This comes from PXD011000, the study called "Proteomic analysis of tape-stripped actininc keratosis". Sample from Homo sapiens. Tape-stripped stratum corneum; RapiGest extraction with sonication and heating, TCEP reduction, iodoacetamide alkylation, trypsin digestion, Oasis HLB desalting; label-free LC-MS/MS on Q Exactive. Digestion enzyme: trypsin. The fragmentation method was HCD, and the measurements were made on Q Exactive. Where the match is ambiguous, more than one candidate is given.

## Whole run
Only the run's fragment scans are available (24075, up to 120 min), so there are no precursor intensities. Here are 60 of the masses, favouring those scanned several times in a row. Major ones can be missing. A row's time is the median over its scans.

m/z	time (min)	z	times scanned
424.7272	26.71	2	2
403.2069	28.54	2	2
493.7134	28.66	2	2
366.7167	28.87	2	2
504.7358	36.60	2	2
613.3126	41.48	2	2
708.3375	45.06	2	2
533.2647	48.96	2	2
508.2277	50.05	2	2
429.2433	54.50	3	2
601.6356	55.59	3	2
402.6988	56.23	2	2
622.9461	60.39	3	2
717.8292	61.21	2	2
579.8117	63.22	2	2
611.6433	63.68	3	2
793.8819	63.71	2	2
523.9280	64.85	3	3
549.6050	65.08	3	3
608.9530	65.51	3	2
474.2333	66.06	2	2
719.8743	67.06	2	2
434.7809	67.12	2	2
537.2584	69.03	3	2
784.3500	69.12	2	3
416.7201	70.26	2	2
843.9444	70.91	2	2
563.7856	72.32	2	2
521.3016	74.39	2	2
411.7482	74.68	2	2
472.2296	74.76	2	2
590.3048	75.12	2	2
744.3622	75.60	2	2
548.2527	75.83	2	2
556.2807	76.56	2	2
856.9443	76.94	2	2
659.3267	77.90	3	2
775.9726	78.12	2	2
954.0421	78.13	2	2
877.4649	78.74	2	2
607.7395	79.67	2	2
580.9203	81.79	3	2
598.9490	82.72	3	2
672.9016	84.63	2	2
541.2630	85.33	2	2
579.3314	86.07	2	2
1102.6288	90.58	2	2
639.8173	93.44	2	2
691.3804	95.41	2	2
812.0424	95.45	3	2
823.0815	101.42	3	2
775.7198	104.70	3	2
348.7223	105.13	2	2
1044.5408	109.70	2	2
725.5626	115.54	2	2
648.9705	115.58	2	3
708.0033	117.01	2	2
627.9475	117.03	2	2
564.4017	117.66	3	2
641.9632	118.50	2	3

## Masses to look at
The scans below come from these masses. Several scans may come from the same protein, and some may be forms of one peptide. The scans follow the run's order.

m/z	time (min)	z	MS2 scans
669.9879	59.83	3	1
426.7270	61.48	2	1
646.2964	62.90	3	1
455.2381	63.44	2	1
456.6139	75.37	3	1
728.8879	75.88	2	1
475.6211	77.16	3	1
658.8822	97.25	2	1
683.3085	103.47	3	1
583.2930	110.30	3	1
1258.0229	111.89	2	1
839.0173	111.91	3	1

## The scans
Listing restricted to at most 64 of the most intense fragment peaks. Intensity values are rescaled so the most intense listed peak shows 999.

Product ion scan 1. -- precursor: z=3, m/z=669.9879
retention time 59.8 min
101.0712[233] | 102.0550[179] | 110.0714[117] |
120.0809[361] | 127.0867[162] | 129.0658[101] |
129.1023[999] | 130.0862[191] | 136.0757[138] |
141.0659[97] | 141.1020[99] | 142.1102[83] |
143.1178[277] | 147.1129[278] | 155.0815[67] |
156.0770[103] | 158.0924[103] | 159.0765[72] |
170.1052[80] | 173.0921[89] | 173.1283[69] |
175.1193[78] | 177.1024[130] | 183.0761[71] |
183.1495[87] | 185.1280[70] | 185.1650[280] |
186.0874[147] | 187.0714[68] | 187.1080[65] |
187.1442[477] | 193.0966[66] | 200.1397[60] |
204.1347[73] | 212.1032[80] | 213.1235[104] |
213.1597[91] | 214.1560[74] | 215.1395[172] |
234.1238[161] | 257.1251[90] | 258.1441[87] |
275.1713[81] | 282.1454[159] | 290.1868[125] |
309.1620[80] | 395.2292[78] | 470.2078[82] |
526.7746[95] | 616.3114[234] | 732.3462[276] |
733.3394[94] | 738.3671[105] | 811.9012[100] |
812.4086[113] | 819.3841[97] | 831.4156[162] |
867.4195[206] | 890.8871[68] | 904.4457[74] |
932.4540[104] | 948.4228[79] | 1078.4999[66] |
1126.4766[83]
Fragment annotation: y1+ (147.11), y5++ (309.16), y6+ (732.35), y7+ (831.42), y8+ (932.45), y12++ (733.34), y15++ (890.89), b7+ (819.38), b8+ (948.42), y1-H2O+ (129.10), y1-NH3+ (130.09), immonium Q (101.07), immonium E (102.06), immonium F (120.08)
Interpretation: KVGEEFEEQTVDGRPC(cam)K (99%)
From: Cellular retinoic acid-binding protein 2 (CRABP2, P29373)

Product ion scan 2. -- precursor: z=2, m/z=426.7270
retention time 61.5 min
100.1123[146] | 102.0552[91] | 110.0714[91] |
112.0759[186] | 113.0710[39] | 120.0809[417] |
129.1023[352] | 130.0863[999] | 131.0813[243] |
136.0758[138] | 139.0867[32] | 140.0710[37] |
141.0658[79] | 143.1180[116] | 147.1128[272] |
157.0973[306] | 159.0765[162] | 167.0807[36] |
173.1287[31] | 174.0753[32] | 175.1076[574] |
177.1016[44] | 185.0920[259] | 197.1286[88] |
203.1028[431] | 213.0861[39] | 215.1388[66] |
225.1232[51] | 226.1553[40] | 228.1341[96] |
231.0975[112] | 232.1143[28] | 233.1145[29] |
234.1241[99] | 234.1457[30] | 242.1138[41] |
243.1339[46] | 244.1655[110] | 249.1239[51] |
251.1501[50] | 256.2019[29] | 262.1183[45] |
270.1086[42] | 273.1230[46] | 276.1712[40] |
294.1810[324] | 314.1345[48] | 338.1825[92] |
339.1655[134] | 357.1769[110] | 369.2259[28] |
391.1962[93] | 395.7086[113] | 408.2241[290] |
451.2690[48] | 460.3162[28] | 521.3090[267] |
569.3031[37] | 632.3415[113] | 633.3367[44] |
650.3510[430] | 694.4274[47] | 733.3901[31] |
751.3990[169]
Fragment annotation: y1+ (147.11), y2+ (294.18), y3+ (408.22), y4+ (521.31), y5+ (650.35), y6+ (751.40), b2+ (203.10), y1-H2O+ (129.10), y1-NH3+ (130.09), y2-H2O+ (276.17), y3-NH3+ (391.20), y5-H2O+ (632.34), y6-H2O+ (733.39), b2-H2O+ (185.09), b3-H2O+ (314.13), a2+ (175.11), internal TE-H2O (213.09), internal EI-CO (215.14), internal EI-H2O (225.12), internal IN (228.13), internal TE (231.10), internal NF-CO (234.12), internal EI (243.13), internal NF (262.12), internal EIN-H2O (339.17), internal EIN (357.18), immonium E (102.06), immonium F (120.08)
Interpretation: TTEINFK (99%)
From: Cellular retinoic acid-binding protein 2 (CRABP2, P29373) (or a close relative)

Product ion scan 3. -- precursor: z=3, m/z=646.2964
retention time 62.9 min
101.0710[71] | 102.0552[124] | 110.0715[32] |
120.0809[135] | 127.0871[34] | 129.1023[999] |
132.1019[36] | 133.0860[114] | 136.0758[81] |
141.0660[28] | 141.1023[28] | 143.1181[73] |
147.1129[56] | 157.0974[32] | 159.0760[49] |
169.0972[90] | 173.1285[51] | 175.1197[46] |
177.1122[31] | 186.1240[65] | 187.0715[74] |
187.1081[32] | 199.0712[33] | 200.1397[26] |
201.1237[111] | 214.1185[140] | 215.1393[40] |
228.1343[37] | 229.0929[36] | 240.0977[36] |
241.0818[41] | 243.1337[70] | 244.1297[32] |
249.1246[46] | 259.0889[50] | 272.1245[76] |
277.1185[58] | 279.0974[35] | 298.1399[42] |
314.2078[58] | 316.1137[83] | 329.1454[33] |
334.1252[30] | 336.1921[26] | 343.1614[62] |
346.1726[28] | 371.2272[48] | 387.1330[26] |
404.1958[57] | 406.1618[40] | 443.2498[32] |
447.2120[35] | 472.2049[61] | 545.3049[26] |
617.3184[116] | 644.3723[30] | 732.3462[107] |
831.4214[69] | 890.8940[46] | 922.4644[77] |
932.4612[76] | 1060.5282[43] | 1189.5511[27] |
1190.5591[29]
Against scan 1, this peptide measures about 71.07 Da lighter. The peaks in common include scan 1's y1+, y6+, y7+, y8+ and y15++.
Fragment annotation: y1+ (147.11), y3+ (404.20), y5+ (617.32), y6+ (732.35), y7+ (831.42), y8+ (932.46), y9+ (1060.53), y15++ (890.89), b1+ (157.10), b2+ (214.12), b3+ (343.16), b4+ (472.20), a1+ (129.10), a2+ (186.12), internal GE-CO (159.08), internal TV-CO (173.13), internal GE (187.07), internal TV (201.12), internal EF-CO (249.12), internal VDG (272.12), internal EF (277.12), internal GEE (316.11), internal EEF (406.16), immonium Q (101.07), immonium E (102.06), immonium F (120.08)
Interpretation: (cam)-VGEEFEEQTVDGRPC(cam)K (85%); else other (15%)
From: Cellular retinoic acid-binding protein 2 (CRABP2, P29373)

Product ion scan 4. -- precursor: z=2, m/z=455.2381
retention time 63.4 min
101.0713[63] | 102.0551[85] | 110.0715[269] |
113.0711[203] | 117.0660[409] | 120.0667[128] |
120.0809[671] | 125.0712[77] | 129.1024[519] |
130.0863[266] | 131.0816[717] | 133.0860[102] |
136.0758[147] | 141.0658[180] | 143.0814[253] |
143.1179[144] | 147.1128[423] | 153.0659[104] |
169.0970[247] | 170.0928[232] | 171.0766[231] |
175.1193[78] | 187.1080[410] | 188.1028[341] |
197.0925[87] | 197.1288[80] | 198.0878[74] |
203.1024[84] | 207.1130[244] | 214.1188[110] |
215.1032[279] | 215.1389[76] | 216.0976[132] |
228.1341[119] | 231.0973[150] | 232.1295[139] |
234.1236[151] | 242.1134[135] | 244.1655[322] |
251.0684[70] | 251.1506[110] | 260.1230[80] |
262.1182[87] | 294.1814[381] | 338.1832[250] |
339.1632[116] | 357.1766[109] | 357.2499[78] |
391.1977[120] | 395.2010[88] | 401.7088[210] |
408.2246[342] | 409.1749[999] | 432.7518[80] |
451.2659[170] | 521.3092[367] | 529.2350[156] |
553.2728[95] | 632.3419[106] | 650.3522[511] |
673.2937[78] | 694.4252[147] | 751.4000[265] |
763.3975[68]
Relative to scan 2, this peptide measures about 57.02 Da heavier. Shared peaks include scan 2's y1+, y2+, y3+, y4+, y5+ and y6+. Shifted by that mass: scan 2's b2+ to 260.12.
Fragment annotation: y1+ (147.11), y2+ (294.18), y3+ (408.22), y4+ (521.31), y5+ (650.35), y6+ (751.40), b2+ (260.12), y1-H2O+ (129.10), y1-NH3+ (130.09), y3-NH3+ (391.20), y5-H2O+ (632.34), b2-H2O+ (242.11), a1+ (131.08), a2+ (232.13), internal EIN (357.18), immonium E (102.06), immonium F (120.08)
Interpretation: (cam)-TTEINFK (90%)
From: Cellular retinoic acid-binding protein 2 (CRABP2, P29373) (or a close relative)

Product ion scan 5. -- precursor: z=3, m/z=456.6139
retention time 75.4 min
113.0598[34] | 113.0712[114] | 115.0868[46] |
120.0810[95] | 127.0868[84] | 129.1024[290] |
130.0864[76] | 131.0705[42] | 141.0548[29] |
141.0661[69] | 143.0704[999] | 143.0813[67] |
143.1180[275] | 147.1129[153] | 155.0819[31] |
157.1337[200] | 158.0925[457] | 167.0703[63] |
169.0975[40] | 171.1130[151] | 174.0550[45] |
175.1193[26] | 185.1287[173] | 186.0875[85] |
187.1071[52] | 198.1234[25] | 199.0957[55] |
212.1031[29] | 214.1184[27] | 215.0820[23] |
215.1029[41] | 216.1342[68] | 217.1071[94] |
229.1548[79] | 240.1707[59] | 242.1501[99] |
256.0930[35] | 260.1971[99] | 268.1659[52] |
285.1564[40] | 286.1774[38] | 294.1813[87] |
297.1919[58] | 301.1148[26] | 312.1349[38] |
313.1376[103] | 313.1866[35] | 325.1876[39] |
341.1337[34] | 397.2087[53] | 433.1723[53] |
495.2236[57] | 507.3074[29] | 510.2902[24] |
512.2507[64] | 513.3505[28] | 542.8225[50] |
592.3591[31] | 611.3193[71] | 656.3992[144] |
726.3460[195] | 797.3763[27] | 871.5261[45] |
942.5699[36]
Fragment annotation: y1+ (147.11), y2+ (260.20), y6+ (656.40), y8+ (871.53), y9+ (942.57), y10++ (507.31), y11++ (542.82), y12++ (592.36), b2+ (185.13), y1-H2O+ (129.10), y1-NH3+ (130.09), a2+ (157.13)
Interpretation: IAVAAASKPAVEIK (99%)
From: Cellular retinoic acid-binding protein 2 (CRABP2, P29373)

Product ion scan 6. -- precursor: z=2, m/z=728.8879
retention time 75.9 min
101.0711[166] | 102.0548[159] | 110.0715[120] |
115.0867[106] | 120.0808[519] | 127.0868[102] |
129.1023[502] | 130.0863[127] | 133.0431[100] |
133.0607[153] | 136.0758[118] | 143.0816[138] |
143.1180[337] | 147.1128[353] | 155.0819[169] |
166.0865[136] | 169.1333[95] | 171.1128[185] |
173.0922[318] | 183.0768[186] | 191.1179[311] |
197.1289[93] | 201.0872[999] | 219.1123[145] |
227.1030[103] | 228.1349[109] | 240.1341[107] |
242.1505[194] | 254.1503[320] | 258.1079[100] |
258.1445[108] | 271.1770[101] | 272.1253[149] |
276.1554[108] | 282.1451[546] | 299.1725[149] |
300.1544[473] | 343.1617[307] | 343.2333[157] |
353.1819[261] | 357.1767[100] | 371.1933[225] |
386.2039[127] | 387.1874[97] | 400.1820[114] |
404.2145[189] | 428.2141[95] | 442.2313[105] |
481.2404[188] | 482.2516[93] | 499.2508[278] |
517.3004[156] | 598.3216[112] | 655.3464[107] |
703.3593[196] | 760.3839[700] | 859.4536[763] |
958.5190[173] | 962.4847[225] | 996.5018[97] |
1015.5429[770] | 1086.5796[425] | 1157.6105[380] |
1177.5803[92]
Fragment annotation: y1+ (147.11), y2+ (276.16), y3+ (404.21), y4+ (517.30), y6+ (703.36), y7+ (760.38), y8+ (859.45), y9+ (958.52), y10+ (1015.54), y11+ (1086.58), y12+ (1157.61), b2+ (201.09), b3+ (300.15), b4+ (371.19), b5+ (442.23), b6+ (499.25), b7+ (598.32), y1-H2O+ (129.10), y1-NH3+ (130.09), y2-H2O+ (258.14), y3-H2O+ (386.20), y3-NH3+ (387.19), b2-H2O+ (183.08), b3-H2O+ (282.15), b4-H2O+ (353.18), b6-H2O+ (481.24), a1+ (102.05), a2+ (173.09), internal AA-CO (115.09), internal AA (143.08), internal AV-CO (143.12), internal AV (171.11), internal AGV (228.13), internal IQ (242.15), internal QE (258.11), internal VAAG (299.17), internal VGGE (343.16), internal GGEI (357.18), internal GEIQ (428.21), immonium Q (101.07)
Interpretation: EAVAAGVVGGEIQEK (99%)
From: Epiplakin (EPPK1, P58107)

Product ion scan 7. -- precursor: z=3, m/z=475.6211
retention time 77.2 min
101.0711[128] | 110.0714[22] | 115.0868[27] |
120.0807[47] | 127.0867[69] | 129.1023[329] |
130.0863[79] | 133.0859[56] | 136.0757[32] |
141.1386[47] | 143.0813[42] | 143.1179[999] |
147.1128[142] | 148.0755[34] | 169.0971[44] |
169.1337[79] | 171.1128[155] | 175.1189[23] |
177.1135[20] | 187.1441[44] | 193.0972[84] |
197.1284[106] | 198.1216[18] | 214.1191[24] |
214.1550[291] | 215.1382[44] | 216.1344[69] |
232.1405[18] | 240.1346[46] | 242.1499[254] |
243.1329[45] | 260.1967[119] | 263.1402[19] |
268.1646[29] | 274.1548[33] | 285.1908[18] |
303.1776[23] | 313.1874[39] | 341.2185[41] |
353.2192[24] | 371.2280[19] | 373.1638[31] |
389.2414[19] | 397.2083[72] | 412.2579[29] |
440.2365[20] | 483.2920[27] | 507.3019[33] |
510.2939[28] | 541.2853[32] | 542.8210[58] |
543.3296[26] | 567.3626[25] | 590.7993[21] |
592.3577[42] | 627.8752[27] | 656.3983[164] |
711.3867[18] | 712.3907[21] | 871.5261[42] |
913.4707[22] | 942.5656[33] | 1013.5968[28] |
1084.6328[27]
Relative to scan 5, this peptide measures about 57.02 Da heavier. Recurring here: that scan's y1+, y2+, y6+, y8+, y9+, y10++, y11++ and y12++. Moved by the same mass: scan 5's b2+ to 242.15.
Fragment annotation: y1+ (147.11), y2+ (260.20), y3+ (389.24), y6+ (656.40), y8+ (871.53), y9+ (942.57), y10+ (1013.60), y10++ (507.30), y11+ (1084.63), y11++ (542.82), y12++ (592.36), y13++ (627.88), b1+ (171.11), b2+ (242.15), b3+ (341.22), b4+ (412.26), b5+ (483.29), y1-H2O+ (129.10), y1-NH3+ (130.09), y3-H2O+ (371.23), b11-NH3++ (510.29), a1+ (143.12), a2+ (214.16), internal AA-CO (115.09), internal AA (143.08), internal PA (169.10), internal SK-H2O (198.12), internal AAA (214.12), internal EI-CO (215.14), internal SK (216.13), internal EI (243.13), internal PAV (268.16), internal SKP (313.19), internal PAVE (397.21)
Interpretation: (cam)-IAVAAASKPAVEIK (85%); else other (15%)
From: Cellular retinoic acid-binding protein 2 (CRABP2, P29373)

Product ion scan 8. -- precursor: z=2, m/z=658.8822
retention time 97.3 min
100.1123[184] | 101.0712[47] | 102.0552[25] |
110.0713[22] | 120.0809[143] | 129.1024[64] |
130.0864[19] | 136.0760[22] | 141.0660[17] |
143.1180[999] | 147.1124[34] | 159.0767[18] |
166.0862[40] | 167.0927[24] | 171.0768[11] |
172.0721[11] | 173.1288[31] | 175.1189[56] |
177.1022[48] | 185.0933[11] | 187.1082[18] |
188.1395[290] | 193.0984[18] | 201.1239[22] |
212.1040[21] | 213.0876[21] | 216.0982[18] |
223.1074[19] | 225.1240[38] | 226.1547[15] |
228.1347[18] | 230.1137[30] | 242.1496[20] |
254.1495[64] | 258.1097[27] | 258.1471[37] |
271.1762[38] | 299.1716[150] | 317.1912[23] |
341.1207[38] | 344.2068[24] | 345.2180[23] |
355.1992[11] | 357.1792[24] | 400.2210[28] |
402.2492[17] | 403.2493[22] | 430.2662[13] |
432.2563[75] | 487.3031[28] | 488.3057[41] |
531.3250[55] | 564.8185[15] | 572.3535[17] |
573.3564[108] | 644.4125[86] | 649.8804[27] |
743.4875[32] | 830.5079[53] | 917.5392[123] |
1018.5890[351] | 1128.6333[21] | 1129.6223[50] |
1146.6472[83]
Fragment annotation: y1+ (175.12), y4+ (432.26), y5+ (531.33), y6+ (644.41), y8+ (830.51), y9+ (917.54), y10+ (1018.59), y11+ (1146.65), b2+ (299.17), b3+ (400.22), y11-H2O+ (1128.63), y11-NH3+ (1129.62), y11-H2O++ (564.82), a1+ (143.12), a2+ (271.18), prec-H2O++ (649.88), internal SV (187.11), internal QT-H2O (212.10), internal QT (230.11), internal SGL (258.15), immonium Q (101.07)
Interpretation: (cam)-LQTSSVLVSGLR (85%); else other (15%)
From: Ubiquitin-like modifier-activating enzyme 1 (UBA1, P22314)

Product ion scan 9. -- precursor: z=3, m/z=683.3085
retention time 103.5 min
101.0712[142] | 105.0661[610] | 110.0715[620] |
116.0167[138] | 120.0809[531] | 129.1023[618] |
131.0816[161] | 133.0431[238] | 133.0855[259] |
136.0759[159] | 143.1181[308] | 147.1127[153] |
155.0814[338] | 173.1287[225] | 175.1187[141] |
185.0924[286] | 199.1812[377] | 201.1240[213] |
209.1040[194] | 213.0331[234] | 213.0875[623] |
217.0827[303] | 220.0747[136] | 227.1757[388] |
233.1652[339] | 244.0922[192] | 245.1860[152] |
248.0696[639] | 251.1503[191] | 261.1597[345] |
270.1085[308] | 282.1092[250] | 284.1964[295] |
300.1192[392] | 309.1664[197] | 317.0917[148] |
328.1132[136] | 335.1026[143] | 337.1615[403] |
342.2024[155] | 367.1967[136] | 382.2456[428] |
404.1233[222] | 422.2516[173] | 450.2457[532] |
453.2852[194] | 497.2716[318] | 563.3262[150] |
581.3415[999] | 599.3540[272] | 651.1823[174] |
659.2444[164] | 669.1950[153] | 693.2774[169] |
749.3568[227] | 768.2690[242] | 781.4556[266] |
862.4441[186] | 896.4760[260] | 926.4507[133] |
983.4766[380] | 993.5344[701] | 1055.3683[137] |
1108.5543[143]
Fragment annotation: y2+ (245.19), y3+ (382.25), y4+ (453.29), y6+ (581.34), y8+ (781.46), y9+ (896.48), y10+ (993.53), y10++ (497.27), y11+ (1108.55), b2+ (248.07), b3+ (335.10), b6+ (669.20), b7+ (768.27), b10+ (1055.37), y2-H2O+ (227.18), b3-H2O+ (317.09), b4-H2O+ (404.12), b6-H2O+ (651.18), a2+ (220.07), internal PDS-H2O (282.11), internal PDS (300.12), internal DPD (328.11), internal GAAH (337.16), immonium H (110.07), immonium C(cam) (133.04)
Interpretation: SC(cam)SSSC(cam)VATDPDSIGAAHLI (99%)
From: Secreted Ly-6/uPAR-related protein 1 (SLURP1, P55000)

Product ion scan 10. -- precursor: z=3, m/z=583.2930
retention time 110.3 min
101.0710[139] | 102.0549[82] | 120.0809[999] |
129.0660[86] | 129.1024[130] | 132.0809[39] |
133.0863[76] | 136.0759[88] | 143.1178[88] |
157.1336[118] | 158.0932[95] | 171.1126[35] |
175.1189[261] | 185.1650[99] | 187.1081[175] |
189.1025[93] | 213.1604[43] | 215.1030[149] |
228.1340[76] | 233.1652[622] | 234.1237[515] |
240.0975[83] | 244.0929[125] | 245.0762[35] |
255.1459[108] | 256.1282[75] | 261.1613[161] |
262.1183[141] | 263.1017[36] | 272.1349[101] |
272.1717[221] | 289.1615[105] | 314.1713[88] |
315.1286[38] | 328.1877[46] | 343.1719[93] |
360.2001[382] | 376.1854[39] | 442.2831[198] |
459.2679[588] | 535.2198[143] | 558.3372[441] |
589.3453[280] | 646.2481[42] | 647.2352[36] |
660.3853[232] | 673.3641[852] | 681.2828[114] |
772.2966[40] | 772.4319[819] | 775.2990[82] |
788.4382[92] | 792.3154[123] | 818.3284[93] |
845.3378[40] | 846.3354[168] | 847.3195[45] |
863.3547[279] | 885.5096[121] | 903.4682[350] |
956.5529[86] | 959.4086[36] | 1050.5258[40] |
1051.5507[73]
Fragment annotation: y1+ (175.12), y2+ (289.16), y3+ (360.20), y4+ (459.27), y5+ (558.34), y6+ (673.36), y7+ (772.43), y8+ (885.51), y9+ (956.55), b2+ (262.12), b5+ (535.22), b7+ (792.32), b8+ (863.35), y1-NH3+ (158.09), y2-NH3+ (272.13), y3-NH3+ (343.17), b6-H2O+ (646.25), b8-H2O+ (845.34), b8-NH3+ (846.34), b9-NH3+ (959.41), a2+ (234.12), internal VA-CO (143.12), internal VA (171.11), internal IV-CO (185.17), internal VD-CO (187.11), internal IV (213.16), internal VD (215.10), internal DE (245.08), internal VDV (314.17), internal IVD (328.19), immonium Q (101.07), immonium E (102.05), immonium F (120.08)
Interpretation: (cam)-GFGTDEQAIVDVVANR (55%); else other (45%)
From: Annexin A7 (ANXA7, P20073), if the peptide is right

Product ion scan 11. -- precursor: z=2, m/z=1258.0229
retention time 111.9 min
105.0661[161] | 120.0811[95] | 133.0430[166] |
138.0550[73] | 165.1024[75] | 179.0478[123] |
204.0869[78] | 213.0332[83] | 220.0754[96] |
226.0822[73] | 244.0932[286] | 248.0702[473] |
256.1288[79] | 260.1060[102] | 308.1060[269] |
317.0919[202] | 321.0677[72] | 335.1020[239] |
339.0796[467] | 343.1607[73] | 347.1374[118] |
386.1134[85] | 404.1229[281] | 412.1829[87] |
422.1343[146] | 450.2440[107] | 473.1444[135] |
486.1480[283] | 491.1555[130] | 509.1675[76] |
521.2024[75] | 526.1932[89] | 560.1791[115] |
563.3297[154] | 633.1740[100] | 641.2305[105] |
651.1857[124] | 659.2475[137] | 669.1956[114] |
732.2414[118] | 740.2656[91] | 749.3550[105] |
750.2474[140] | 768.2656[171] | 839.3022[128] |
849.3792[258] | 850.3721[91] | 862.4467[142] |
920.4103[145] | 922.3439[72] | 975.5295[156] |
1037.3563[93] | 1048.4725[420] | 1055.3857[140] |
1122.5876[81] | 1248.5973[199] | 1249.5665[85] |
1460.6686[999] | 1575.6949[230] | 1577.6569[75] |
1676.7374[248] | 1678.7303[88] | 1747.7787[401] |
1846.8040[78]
Against scan 9, the neutral mass is about 467.13 Da heavier. Shared peaks include that scan's b2+, b3+, b6+, b7+ and b10+. Shifted by that mass: scan 9's y3+ to 849.38 (y6+ here), y4+ to 920.41 (y7+ here), y6+ to 1048.47 (y9+ here), y8+ to 1248.60 (y11+ here), y10+ to 1460.67 (y13+ here).
Fragment annotation: y1+ (179.05), y2+ (339.08), y3+ (486.15), y6+ (849.38), y7+ (920.41), y9+ (1048.47), y11+ (1248.60), y13+ (1460.67), y14+ (1575.69), y15+ (1676.74), y16+ (1747.78), b2+ (248.07), b3+ (335.10), b4+ (422.13), b5+ (509.17), b6+ (669.20), b7+ (768.27), b8+ (839.30), b10+ (1055.39), y2-H2O+ (321.07), b3-H2O+ (317.09), b4-H2O+ (404.12), b5-H2O+ (491.16), b6-H2O+ (651.19), b9-H2O+ (922.34), a2+ (220.08), a7+ (740.27), internal C(cam)V (260.11), internal FC(cam) (308.11), internal SC(cam)V (347.14), immonium F (120.08), immonium C(cam) (133.04)
Interpretation: SC(cam)SSSC(cam)VATDPDSIGAAHLIFC(cam)C(cam) (99%)
From: Secreted Ly-6/uPAR-related protein 1 (SLURP1, P55000)

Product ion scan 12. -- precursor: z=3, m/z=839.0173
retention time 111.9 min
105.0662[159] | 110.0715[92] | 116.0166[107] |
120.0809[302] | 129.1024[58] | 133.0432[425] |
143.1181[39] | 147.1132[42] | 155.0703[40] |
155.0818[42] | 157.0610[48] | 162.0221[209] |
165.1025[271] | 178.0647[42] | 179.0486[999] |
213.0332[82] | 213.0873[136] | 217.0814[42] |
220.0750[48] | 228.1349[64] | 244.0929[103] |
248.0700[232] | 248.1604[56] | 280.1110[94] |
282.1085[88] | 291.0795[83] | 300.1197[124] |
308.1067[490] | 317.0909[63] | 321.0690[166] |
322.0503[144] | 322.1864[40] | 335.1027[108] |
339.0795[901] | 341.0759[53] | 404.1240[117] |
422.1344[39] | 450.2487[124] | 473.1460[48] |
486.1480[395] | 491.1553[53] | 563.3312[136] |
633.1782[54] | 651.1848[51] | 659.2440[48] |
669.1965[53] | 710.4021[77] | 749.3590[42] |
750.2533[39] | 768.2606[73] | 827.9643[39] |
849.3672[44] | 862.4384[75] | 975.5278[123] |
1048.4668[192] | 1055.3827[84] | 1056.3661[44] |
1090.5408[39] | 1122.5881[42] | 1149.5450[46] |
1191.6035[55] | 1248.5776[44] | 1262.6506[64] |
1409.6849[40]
Same neutral mass as scan 11, at another charge and at about the same time. Shared peaks include that scan's b7+, b10+, y1+, y2+, y3+, y6+, y9+ and y11+.
Fragment annotation: y1+ (179.05), y2+ (339.08), y3+ (486.15), y6+ (849.37), y9+ (1048.47), y11+ (1248.58), b2+ (248.07), b3+ (335.10), b4+ (422.13), b6+ (669.20), b7+ (768.26), b10+ (1055.38), y2-H2O+ (321.07), b3-H2O+ (317.09), b4-H2O+ (404.12), b5-H2O+ (491.16), b6-H2O+ (651.18), b7-H2O+ (750.25), a2+ (220.08), internal DP (213.09), internal TD (217.08), internal FC(cam)-CO (280.11), internal PDS-H2O (282.11), internal PDS (300.12), internal FC(cam) (308.11), internal AHL (322.19), immonium H (110.07), immonium F (120.08), immonium C(cam) (133.04)
Interpretation: SC(cam)SSSC(cam)VATDPDSIGAAHLIFC(cam)C(cam) (99%)
From: Secreted Ly-6/uPAR-related protein 1 (SLURP1, P55000)

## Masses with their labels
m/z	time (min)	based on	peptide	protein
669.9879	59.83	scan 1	KVGEEFEEQTVDGRPC(cam)K	CRABP2
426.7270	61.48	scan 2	TTEINFK	CRABP2 (or a close relative)
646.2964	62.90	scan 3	(cam)-VGEEFEEQTVDGRPC(cam)K	CRABP2
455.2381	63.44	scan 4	(cam)-TTEINFK	CRABP2 (or a close relative)
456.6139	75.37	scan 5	IAVAAASKPAVEIK	CRABP2
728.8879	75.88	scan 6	EAVAAGVVGGEIQEK	EPPK1
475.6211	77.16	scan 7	(cam)-IAVAAASKPAVEIK	CRABP2
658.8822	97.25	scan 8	(cam)-LQTSSVLVSGLR	UBA1
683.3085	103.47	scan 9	SC(cam)SSSC(cam)VATDPDSIGAAHLI	SLURP1
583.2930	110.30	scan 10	(cam)-GFGTDEQAIVDVVANR (uncertain)	ANXA7, if the peptide is right
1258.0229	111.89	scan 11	SC(cam)SSSC(cam)VATDPDSIGAAHLIFC(cam)C(cam)	SLURP1
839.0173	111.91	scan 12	SC(cam)SSSC(cam)VATDPDSIGAAHLIFC(cam)C(cam)	SLURP1

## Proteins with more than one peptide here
- Scans 1, 2, 3, 4, 5 and 7: 4 peptides of Cellular retinoic acid-binding protein 2 (CRABP2, P29373). These scans cover residues 32-45 and 61-83 of its 138 residues. 1 of the peptides could also come from a close relative.
- Scans 9, 11 and 12: 2 peptides of Secreted Ly-6/uPAR-related protein 1 (SLURP1, P55000). These scans cover residues 72-94 of its 103 residues.